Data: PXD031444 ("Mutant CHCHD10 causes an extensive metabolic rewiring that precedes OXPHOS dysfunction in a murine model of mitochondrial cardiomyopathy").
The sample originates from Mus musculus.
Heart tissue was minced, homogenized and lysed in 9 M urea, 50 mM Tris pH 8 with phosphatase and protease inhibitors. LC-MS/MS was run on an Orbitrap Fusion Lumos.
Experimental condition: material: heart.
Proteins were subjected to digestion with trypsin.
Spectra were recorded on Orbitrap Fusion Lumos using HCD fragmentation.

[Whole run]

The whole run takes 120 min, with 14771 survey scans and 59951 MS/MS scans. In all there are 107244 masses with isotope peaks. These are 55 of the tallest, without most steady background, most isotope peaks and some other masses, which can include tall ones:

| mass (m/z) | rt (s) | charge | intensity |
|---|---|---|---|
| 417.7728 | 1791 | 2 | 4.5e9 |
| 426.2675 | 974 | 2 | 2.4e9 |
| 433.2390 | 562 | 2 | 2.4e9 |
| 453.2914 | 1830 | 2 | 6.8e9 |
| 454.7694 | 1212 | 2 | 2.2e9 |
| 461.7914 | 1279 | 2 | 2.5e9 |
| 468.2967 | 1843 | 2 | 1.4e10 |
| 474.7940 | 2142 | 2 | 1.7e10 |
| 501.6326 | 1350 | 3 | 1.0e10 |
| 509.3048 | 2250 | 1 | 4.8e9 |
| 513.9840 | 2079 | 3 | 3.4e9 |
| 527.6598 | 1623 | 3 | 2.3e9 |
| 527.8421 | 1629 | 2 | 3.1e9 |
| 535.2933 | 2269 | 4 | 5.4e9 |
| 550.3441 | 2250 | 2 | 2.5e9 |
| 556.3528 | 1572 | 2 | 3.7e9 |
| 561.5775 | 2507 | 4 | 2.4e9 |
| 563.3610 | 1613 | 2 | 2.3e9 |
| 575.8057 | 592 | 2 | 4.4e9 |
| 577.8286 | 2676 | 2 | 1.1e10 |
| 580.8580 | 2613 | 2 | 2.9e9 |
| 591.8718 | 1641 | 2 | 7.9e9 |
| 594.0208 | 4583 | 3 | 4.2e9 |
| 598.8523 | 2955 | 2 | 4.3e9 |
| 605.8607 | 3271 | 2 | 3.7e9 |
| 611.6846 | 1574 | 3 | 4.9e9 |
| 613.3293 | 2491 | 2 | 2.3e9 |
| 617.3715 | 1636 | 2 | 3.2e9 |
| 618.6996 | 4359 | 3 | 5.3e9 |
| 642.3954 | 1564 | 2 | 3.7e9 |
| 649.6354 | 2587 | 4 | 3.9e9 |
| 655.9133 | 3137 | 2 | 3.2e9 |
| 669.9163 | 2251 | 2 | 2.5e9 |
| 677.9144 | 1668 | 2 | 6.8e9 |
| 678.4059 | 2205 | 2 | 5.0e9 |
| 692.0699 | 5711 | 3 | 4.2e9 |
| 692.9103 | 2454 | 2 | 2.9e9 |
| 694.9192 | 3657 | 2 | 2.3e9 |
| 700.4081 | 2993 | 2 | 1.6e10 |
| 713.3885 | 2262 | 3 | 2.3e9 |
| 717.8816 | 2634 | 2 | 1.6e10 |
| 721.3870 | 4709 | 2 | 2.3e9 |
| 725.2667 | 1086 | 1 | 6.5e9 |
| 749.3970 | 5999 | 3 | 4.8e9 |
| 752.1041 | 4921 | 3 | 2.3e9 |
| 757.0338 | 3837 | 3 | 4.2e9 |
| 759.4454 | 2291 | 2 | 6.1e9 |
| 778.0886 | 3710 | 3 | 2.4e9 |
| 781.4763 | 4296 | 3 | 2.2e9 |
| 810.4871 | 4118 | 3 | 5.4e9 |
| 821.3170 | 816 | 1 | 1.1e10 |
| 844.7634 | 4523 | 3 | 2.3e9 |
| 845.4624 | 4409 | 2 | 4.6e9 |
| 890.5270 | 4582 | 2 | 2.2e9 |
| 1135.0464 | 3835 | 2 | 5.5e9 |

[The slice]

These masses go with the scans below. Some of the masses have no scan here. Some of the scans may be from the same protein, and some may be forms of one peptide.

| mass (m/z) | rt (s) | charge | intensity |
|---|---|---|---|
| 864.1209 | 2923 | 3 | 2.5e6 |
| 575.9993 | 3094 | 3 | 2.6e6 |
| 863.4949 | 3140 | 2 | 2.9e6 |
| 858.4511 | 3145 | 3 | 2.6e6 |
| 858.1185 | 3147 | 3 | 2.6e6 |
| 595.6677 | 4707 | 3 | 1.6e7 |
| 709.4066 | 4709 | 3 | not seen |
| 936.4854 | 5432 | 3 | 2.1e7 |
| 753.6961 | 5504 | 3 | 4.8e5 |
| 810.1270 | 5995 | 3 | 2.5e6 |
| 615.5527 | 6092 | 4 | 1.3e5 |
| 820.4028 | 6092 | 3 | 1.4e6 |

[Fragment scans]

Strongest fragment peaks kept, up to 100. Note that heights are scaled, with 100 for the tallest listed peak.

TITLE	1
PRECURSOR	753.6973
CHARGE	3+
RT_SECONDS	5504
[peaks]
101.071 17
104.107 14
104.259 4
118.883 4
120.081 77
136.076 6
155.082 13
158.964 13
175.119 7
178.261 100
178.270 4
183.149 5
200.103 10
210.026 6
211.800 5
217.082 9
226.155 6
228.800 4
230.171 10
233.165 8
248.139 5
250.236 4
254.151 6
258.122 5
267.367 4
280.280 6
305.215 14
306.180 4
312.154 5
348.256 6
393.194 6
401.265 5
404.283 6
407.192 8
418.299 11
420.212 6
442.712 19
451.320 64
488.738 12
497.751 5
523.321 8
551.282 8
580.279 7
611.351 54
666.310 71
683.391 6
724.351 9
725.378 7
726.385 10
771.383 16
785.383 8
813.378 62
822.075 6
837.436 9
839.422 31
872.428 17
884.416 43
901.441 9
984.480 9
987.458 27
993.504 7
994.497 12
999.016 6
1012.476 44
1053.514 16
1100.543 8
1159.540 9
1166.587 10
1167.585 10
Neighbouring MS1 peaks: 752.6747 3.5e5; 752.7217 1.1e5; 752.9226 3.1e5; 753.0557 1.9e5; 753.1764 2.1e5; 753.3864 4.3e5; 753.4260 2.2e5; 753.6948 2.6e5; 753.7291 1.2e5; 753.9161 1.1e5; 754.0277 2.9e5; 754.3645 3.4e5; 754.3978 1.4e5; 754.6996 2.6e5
Matched peaks: Imm-F (120.081), b3 (666.310), y1 (451.320), b4 (813.378), y2 (611.351), b6 (1012.476), b5 (884.416), y5 (987.458), y4 (872.428), Imm-Q (101.071), y3 (771.383), whole tag (305.215), int AQ (200.103), b7 (1159.540), int DT (217.082), a6 (984.480), a4 (785.383), y6 (1100.543), b2 (551.282), y2^2 (306.180)
Proposed peptides:
- [TMTpro]-MDDFAQFLDTC[Carbamidomethyl]C[Carbamidomethyl]K[TMTpro], probability 0.99

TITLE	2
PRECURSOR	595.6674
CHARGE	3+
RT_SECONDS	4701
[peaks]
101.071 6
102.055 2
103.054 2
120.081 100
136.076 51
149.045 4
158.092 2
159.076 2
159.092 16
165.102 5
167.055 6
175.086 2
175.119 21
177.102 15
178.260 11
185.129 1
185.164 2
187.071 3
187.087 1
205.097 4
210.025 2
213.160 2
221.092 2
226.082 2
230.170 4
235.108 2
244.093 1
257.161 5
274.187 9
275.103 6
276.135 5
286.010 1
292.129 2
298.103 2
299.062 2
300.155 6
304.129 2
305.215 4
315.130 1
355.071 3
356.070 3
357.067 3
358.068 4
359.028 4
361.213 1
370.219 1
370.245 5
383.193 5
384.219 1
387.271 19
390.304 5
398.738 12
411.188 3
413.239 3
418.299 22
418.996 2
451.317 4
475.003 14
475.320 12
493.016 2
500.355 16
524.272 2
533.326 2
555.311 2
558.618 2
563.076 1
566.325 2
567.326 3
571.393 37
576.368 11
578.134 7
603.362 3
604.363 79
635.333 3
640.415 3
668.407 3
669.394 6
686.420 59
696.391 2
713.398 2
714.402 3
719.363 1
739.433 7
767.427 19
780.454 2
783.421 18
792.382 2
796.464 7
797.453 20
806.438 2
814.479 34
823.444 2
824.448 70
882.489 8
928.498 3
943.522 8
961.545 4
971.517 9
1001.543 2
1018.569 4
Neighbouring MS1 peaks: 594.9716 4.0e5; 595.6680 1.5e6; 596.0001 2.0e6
Matched peaks: Imm-F (120.081), b3 (604.363), b5 (824.448), y6 (686.420), Imm-Y (136.076), y5 (571.393), y7 (814.479), b1 (418.299), y1 (175.119), y7-NH3 (797.453), y3 (387.271), b4 (767.427), y4 (500.355), int GF-CO (177.102), b2 (475.320), a3 (576.368), b6 (971.517), y2 (274.187), a6 (943.522), a4 (739.433), Imm-Q (101.071), y6-NH3 (669.394), int N[Deamidated]AI (300.155), y2-NH3 (257.161), y3-NH3 (370.245), int FQ (276.135), a1 (390.304), whole tag (305.215), int GF (205.097), y8 (961.545), y9 (1018.569), int N[Deamidated]AIL (413.239), int GE (187.071), int YG (221.092), b5-H2O (806.438), y9-NH3 (1001.543), y1-NH3 (158.092), Imm-E (102.055), int GE-CO (159.076), int LV (213.160), int LV-CO (185.164), int QN[Deamidated] (244.093), int AI (185.129), int QN[Deamidated]A (315.130)
Proposed peptides:
- [TMTpro]-LGEYGFQN[Deamidated]AILVR, probability 0.80
- [TMTpro]-LGEYGFQN[Deamidated]ALIVR, probability 0.15

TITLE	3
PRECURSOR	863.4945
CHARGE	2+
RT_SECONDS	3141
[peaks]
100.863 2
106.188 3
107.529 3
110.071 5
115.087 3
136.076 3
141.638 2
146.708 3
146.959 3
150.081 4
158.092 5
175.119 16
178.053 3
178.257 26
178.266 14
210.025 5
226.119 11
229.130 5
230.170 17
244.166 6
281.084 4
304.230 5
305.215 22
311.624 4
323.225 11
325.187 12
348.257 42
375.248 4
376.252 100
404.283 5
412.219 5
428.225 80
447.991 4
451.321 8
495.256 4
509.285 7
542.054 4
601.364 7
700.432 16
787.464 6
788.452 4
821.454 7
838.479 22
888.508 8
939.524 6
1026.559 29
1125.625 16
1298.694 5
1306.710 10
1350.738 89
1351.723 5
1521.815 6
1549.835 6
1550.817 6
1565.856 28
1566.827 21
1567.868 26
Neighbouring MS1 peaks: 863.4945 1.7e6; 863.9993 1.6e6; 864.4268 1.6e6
Matched peaks: b1 (376.252), y13 (1350.738), y4 (428.225), a1 (348.257), y10 (1026.559), whole tag (305.215), y8 (838.479), y11 (1125.625), b4 (700.432), y1 (175.119), int PQV (325.187), int PQ (226.119), b6 (888.508), y8-NH3 (821.454), y5-H2O (509.285), b3 (601.364), y9 (939.524), b5 (787.464), int PQVS (412.219), y1-NH3 (158.092), y2-NH3 (229.130)
Proposed peptides:
- [TMTpro]-APQVSTPTLVE[Dehydrated]AAR, probability 0.75
- [TMTpro]-APQVSTPT[Dehydrated]LVEAAR, probability 0.15

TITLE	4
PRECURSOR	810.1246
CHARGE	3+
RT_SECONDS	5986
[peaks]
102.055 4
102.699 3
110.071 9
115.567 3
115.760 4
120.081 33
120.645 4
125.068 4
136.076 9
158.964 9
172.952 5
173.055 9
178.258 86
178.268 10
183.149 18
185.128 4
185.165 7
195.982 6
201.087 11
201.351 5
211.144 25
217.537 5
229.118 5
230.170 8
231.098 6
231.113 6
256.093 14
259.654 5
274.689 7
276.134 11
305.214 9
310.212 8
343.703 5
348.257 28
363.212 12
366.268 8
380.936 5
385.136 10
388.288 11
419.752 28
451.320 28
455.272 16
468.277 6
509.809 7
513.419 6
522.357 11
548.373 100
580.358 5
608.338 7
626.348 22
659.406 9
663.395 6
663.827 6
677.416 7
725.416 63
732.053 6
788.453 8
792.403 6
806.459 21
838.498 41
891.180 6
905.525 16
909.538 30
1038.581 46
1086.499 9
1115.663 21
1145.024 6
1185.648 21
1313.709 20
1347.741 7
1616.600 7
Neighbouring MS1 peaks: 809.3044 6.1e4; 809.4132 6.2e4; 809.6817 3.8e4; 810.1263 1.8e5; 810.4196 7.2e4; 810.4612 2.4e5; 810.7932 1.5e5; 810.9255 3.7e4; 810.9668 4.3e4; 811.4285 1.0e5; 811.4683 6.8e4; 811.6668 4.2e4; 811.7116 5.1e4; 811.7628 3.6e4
Matched peaks: y2 (548.373), b4 (725.416), b7 (1038.581), b5 (838.498), Imm-F (120.081), b6 (909.538), y1 (451.320), int PL (211.144), b3 (626.348), y7 (1115.663), y4 (806.459), b8 (1185.648), b9 (1313.709), int PL-CO (183.149), y5 (905.525), int AE (201.087), int FQ (276.134), Imm-Y (136.076), y3-H2O (659.406), whole tag (305.214), int PLV (310.212), y4-H2O (788.453), b3-H2O (608.338), y3 (677.416), y6^2 (509.809), y2^2 (274.689), b1 (468.277), int VE (229.118), int LA (185.128), Imm-E (102.055)
Proposed peptides:
- [TMTpro]-YGTVLAEFQPLVEEPK[TMTpro], probability 0.99

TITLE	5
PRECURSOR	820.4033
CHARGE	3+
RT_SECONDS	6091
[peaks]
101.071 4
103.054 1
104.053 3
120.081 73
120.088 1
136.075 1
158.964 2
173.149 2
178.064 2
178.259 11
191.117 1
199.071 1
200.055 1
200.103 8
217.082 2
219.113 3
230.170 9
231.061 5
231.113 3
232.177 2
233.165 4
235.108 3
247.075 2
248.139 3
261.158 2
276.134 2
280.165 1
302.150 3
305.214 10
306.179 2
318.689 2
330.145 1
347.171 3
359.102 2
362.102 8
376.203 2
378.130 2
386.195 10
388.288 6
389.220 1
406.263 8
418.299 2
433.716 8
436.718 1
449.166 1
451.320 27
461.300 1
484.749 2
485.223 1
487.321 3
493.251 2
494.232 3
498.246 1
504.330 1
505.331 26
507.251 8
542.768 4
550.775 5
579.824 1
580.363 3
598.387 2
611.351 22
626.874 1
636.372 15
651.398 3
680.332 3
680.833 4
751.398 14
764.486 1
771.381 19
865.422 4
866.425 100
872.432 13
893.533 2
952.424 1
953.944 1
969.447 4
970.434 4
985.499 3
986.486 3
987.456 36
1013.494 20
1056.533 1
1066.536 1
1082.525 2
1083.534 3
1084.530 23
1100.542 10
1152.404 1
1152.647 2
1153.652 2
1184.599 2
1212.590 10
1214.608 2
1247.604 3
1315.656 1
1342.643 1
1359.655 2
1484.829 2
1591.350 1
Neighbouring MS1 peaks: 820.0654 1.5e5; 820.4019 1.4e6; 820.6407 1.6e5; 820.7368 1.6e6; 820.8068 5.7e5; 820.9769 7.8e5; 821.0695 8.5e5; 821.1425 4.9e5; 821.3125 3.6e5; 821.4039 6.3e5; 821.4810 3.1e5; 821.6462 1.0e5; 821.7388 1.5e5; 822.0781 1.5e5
Against scan 1, the neutral mass is about 200.12 Da heavier. The peaks in common include that scan's y1, y2, y2^2, y3, y4, y5 and y6. Shifted by that mass: scan 1's b2 to 751.398 (b4 here), b3 to 866.425 (b5 here), b4 to 1013.494 (b6 here), b5 to 1084.530 (b7 here), b6 to 1212.590 (b8 here).
Matched peaks: b5 (866.425), Imm-F (120.081), y5 (987.456), y1 (451.320), b2 (505.331), b7 (1084.530), y2 (611.351), b6 (1013.494), y3 (771.381), b3 (636.372), b4 (751.398), y4 (872.432), y3^2 (386.195), y6 (1100.542), whole tag (305.214), b8 (1212.590), int AQ (200.103), b1 (406.263), int MDD (362.102), int DD (231.061), y6^2 (550.775), y5-NH3 (970.434), int FL-CO (233.165), Imm-Q (101.071), y5-H2O (969.447), a6 (985.499), Imm-M (104.053), int FAQ (347.171), y7 (1247.604), b2-H2O (487.321), y5^2 (494.232), int QF-CO (248.139), int FA (219.113), b9 (1359.655), int DDF (378.130), int QF (276.134), y6-H2O (1082.525), int FL (261.158), int DT (217.082), a8 (1184.599), int MD (247.075), y2^2 (306.179), y4^2 (436.718), int DT-H2O (199.071), b9-NH3 (1342.643), int DDFA (449.166), a7 (1056.533), int FA-CO (191.117), y5-H2O^2 (485.223), int QFL (389.220)
Proposed peptides:
- [TMTpro]-TVMDDFAQFLDTC[Carbamidomethyl]C[Carbamidomethyl]K[TMTpro], probability 0.99

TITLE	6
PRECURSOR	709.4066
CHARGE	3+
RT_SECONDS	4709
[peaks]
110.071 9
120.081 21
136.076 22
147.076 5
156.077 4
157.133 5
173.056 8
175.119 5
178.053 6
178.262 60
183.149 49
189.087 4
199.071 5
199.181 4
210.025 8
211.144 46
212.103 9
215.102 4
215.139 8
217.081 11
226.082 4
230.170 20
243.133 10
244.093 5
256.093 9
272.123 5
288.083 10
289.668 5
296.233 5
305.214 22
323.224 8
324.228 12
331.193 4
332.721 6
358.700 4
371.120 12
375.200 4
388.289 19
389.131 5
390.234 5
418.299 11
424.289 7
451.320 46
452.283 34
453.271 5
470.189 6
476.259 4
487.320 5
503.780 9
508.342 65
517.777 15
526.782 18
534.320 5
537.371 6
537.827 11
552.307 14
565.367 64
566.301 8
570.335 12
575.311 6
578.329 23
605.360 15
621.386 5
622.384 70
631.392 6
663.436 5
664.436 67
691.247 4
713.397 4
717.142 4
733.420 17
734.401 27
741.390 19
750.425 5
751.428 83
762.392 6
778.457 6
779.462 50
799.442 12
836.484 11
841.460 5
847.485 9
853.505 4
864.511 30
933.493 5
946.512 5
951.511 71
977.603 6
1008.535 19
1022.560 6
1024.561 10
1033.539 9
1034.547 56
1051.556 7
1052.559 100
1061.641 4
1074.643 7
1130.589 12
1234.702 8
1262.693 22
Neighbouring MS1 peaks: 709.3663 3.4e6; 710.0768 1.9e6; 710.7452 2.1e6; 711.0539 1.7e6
Matched peaks: b7 (1052.559), y4 (751.428), b6 (951.511), y3 (622.384), b3 (664.436), y2 (508.342), b2 (565.367), b7-H2O (1034.547), b4 (779.462), int PL-CO (183.149), y1 (451.320), int PL (211.144), b1 (452.283), y5 (864.511), y4-NH3 (734.401), b9 (1262.693), whole tag (305.214), Imm-F (120.081), y4-H2O (733.420), y3-NH3 (605.360), int PLI (324.228), int DT (217.081), b5 (836.484), y7^2 (537.827), int IE (243.133), int DGD (288.083), a7 (1024.561), y5-NH3 (847.485), a9 (1234.702), int DG (173.056), int IE-CO (215.139), y7 (1074.643), a1 (424.289), a2 (537.371), y6 (977.603), int EN (244.093), int VDG (272.123), int PLIE (453.271), int DGDT (389.131), b6-H2O (933.493), int DT-H2O (199.071), int DT-CO (189.087), int VD (215.102), int EN-H2O (226.082)
Proposed peptides:
- [TMTpro]-FIVDGDTPLIENGK[TMTpro], probability 0.99

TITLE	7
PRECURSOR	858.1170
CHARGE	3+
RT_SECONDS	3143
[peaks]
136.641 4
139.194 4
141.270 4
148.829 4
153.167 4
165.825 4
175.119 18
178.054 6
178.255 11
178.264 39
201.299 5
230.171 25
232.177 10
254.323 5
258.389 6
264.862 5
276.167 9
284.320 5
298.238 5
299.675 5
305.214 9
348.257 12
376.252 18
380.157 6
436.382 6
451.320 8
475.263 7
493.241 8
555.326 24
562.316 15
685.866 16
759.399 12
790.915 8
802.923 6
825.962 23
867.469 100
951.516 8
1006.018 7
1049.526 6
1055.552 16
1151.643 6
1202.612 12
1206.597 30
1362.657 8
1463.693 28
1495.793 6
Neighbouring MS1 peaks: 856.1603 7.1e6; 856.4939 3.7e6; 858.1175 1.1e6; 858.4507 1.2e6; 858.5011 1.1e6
Matched peaks: y8 (867.469), y13 (1463.693), b5^2 (555.326), y1 (175.119), b1 (376.252), y10 (1055.552), b7^2 (685.866), b3 (562.316), y11 (1202.612), b8^2 (759.399), a1 (348.257), y2 (276.167), whole tag (305.214), y12 (1362.657), y15^2 (1006.018), int E[Dehydrated]GPN (380.157), b9^2 (802.923)
Proposed peptides:
- [TMTpro]-AADK[TMTpro]DTC[Carbamidomethyl]FSTE[Dehydrated]GPNLVTR, probability 0.55
- [TMTpro]-AADK[TMTpro]DTC[Carbamidomethyl]FST[Dehydrated]EGPNLVTR, probability 0.20

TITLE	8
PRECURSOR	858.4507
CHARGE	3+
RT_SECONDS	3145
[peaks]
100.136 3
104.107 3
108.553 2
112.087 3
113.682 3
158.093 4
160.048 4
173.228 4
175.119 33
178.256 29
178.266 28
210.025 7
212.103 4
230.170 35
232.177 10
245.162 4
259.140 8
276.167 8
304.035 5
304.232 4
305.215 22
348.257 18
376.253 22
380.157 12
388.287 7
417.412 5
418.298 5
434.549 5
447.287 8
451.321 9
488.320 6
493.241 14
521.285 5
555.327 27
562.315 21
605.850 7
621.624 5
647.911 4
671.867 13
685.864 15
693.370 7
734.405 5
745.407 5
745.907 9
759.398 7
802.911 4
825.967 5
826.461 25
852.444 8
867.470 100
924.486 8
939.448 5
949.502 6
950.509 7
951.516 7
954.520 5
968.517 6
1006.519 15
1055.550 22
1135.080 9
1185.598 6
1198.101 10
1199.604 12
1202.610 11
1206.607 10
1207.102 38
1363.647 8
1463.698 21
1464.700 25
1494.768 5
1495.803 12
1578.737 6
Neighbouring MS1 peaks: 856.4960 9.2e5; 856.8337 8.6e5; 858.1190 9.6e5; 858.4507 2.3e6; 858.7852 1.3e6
Matched peaks: y1 (175.119), b5^2 (555.327), whole tag (305.215), b1 (376.253), b3 (562.315), a1 (348.257), y15^2 (1006.519), b7^2 (685.864), b2 (447.287), y2 (276.167), precursor-H2O^3 (852.444), y2-NH3 (259.140), y12 (1363.647), b6^2 (605.850), b8^2 (759.398), y4 (488.320), y11-H2O (1185.598), int ADK[TMTpro]D (734.405), b9^2 (802.911), y1-NH3 (158.093), Imm-R-NH3 (112.087)
Proposed peptides:
- [TMTpro]-AADK[TMTpro]DTC[Carbamidomethyl]FSTEGPN[Ammonia-loss]LVTR, probability 0.35

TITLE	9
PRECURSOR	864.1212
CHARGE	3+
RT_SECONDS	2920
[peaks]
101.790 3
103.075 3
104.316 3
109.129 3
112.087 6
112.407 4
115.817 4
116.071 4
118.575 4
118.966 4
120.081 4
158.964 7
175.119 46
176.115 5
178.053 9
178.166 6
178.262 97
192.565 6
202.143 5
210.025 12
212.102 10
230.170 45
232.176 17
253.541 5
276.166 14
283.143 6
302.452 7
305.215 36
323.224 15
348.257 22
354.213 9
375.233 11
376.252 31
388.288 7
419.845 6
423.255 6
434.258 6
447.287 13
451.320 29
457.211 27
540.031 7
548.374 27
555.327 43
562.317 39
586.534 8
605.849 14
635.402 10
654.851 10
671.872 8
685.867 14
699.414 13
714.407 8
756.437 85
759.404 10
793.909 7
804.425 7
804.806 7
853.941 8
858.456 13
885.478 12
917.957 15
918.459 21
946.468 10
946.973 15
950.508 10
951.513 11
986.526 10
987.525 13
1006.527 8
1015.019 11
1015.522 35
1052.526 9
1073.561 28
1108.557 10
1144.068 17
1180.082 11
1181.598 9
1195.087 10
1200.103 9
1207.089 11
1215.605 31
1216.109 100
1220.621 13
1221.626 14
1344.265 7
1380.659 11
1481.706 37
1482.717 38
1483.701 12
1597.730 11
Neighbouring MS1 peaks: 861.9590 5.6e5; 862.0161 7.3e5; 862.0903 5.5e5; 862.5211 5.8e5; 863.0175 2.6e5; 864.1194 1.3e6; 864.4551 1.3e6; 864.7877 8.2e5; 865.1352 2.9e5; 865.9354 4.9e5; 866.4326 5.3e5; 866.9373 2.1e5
Matched peaks: y7 (756.437), y1 (175.119), b5^2 (555.327), b3 (562.317), y13 iso1 (1482.717), y13 (1481.706), whole tag (305.215), b1 (376.252), y10 (1073.561), a1 (348.257), b11^2 iso1 (918.459), b11^2 (917.957), b12^2 iso1 (946.973), b6^2 (605.849), y11 iso1 (1221.626), y2 (276.166), b7^2 (685.867), b2 (447.287), y6 (699.414), y11 (1220.621), y8 (885.478), y3 (375.233), y15^2 (1015.019), y12 (1380.659), y9 (986.526), b8^2 (759.404), b12^2 (946.468), b15^2 (1108.557), b17-NH3^2 (1200.103), b9-H2O^2 (793.909), Imm-R-NH3 (112.087), Imm-F (120.081)
Proposed peptides:
- [TMTpro]-AADK[TMTpro]DTC[Carbamidomethyl]FSTEGPNLVTR, probability 0.99

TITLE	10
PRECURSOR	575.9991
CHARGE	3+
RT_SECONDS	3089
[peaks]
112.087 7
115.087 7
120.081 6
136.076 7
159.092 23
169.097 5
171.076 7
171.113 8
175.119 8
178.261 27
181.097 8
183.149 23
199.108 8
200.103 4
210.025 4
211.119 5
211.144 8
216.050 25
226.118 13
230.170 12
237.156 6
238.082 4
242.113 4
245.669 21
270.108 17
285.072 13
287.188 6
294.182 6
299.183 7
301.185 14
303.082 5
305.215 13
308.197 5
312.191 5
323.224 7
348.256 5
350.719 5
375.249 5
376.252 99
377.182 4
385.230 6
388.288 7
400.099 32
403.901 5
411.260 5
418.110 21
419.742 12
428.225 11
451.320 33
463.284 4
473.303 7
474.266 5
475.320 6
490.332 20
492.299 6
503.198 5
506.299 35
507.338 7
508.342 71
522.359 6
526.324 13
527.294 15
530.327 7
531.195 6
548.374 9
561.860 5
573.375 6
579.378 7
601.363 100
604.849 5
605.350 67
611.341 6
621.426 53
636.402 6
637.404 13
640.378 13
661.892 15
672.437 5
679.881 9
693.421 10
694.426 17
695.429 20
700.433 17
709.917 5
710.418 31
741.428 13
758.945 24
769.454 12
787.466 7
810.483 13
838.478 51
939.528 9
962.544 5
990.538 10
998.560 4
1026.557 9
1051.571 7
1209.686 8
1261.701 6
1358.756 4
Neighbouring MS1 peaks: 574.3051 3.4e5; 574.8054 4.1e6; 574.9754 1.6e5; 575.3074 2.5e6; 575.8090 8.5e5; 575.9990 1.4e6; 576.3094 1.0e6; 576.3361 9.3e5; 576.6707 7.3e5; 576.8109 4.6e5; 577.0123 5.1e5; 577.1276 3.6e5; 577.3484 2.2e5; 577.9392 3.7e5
Matched peaks: b3 (601.363), b1 (376.252), y8 (838.478), b4 (700.433), y5 (527.294), y6 (640.378), y7 (741.428), whole tag (305.215), b5-H2O (769.454), y8^2 (419.742), y4 (428.225), y10 (1026.557), y9 (939.528), y1 (175.119), y3-H2O (299.183), b5 (787.466), b2 (473.303), Imm-R-NH3 (112.087), int PTL-H2O (294.182), a4 (672.437), int PTL (312.191), int PTLV (411.260), a1 (348.256)
Proposed peptides:
- [TMTpro]-APQVSTPTLVE[Dehydrated]AAR, probability 0.40

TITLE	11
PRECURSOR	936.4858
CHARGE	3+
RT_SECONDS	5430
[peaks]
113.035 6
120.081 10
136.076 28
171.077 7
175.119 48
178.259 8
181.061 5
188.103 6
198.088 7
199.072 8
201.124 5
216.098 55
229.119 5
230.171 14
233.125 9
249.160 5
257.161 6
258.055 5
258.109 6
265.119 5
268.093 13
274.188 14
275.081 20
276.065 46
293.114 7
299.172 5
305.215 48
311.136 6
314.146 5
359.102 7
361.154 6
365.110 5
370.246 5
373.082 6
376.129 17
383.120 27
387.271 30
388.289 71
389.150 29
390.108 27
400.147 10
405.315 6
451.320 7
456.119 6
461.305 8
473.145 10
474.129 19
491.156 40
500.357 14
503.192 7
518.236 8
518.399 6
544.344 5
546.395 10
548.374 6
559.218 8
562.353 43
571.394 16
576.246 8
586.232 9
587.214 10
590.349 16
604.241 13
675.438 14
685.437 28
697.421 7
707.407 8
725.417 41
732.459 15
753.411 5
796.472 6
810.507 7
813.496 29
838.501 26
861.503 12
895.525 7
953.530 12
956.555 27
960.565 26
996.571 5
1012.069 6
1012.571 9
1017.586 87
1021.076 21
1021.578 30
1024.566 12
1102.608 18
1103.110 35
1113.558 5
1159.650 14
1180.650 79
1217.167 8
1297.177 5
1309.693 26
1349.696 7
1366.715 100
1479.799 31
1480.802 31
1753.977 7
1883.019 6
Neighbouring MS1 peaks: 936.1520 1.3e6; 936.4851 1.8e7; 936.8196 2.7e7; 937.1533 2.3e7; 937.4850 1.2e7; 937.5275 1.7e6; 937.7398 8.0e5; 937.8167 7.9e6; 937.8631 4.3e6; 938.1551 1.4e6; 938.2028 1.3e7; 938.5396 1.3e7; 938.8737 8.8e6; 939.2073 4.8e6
Matched peaks: y12 (1366.715), y9 (1017.586), y10 (1180.650), b2 (216.098), whole tag (305.215), y1 (175.119), int C[Carbamidomethyl]D (276.065), int EK[TMTpro] (562.353), int YEK[TMTpro] (725.417), b4 (491.156), y16^2 iso1 (1103.110), y13 iso1 (1480.802), y13 (1479.799), y3 (387.271), y15^2 iso1 (1021.578), int C[Carbamidomethyl]DL (389.150), y7 (813.496), Imm-Y (136.076), y6 (685.437), int NC[Carbamidomethyl]D (390.108), y14^2 (956.555), y8 (960.565), y11 (1309.693), int LYEK[TMTpro] (838.501), y15^2 (1021.076), int NC[Carbamidomethyl] (275.081), b4-NH3 (474.129), y16^2 (1102.608), b3 (376.129), y5 (571.394), int EK[TMTpro]LG (732.459), y2 (274.188), y4 (500.357), int EK[TMTpro]L (675.438), b5 (604.241), Imm-F (120.081), int K[TMTpro]L (546.395), b4-H2O (473.145), b5-NH3 (587.214), b5-H2O (586.232), y15-NH3^2 (1012.571), a5 (576.246), b2-NH3 (199.072), int YEK[TMTpro]-H2O (707.407), b3-NH3 (359.102), y12-NH3 (1349.696), int YE (293.114), int NC[Carbamidomethyl]DL (503.192), b2-H2O (198.088), y7-NH3 (796.472), y15-H2O^2 (1012.069), int K[TMTpro]L-CO (518.399), y2-NH3 (257.161), a2 (188.103), int YE-CO (265.119), y3-NH3 (370.246), int EK[TMTpro]-H2O (544.344), int DL-CO (201.124), int NAI (299.172), int QNA (314.146), int DL (229.119)
Proposed peptides:
- TNC[Carbamidomethyl]DLYEK[TMTpro]LGEYGFQNAILVR, probability 0.99

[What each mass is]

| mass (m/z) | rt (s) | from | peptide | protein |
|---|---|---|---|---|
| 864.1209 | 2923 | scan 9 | [TMTpro]-AADK[TMTpro]DTC[Carbamidomethyl]FSTEGPNLVTR | Alb |
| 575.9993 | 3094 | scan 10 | [TMTpro]-APQVSTPTLVE[Dehydrated]AAR (only a guess) | Alb, if the peptide is right |
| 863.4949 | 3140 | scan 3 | [TMTpro]-APQVSTPTLVE[Dehydrated]AAR (site uncertain) | Alb |
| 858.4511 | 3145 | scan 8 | [TMTpro]-AADK[TMTpro]DTC[Carbamidomethyl]FSTEGPN[Ammonia-loss]LVTR (only a guess) | Alb, if the peptide is right |
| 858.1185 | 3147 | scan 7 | [TMTpro]-AADK[TMTpro]DTC[Carbamidomethyl]FSTE[Dehydrated]GPNLVTR (uncertain) | Alb, if the peptide is right |
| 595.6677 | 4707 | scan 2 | [TMTpro]-LGEYGFQN[Deamidated]AILVR (I or L uncertain) | Alb |
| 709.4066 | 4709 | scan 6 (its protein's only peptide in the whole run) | [TMTpro]-FIVDGDTPLIENGK[TMTpro] | Myo1d (rests on one peptide) |
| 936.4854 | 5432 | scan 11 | TNC[Carbamidomethyl]DLYEK[TMTpro]LGEYGFQNAILVR | Alb |
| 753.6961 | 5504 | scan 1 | [TMTpro]-MDDFAQFLDTC[Carbamidomethyl]C[Carbamidomethyl]K[TMTpro] | Alb |
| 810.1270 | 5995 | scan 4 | [TMTpro]-YGTVLAEFQPLVEEPK[TMTpro] | Alb |
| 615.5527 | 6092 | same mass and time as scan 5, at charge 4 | [TMTpro]-TVMDDFAQFLDTC[Carbamidomethyl]C[Carbamidomethyl]K[TMTpro] | Alb |
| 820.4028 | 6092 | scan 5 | [TMTpro]-TVMDDFAQFLDTC[Carbamidomethyl]C[Carbamidomethyl]K[TMTpro] | Alb |

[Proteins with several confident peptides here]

- Scans 1, 2, 3, 4, 5, 9 and 11: 7 peptides of Albumin (Alb, P07724). These scans cover residues 394-409, 414-434, 439-452 and 570-602 of its 608 residues. Scans 7, 8 and 10 may belong here too.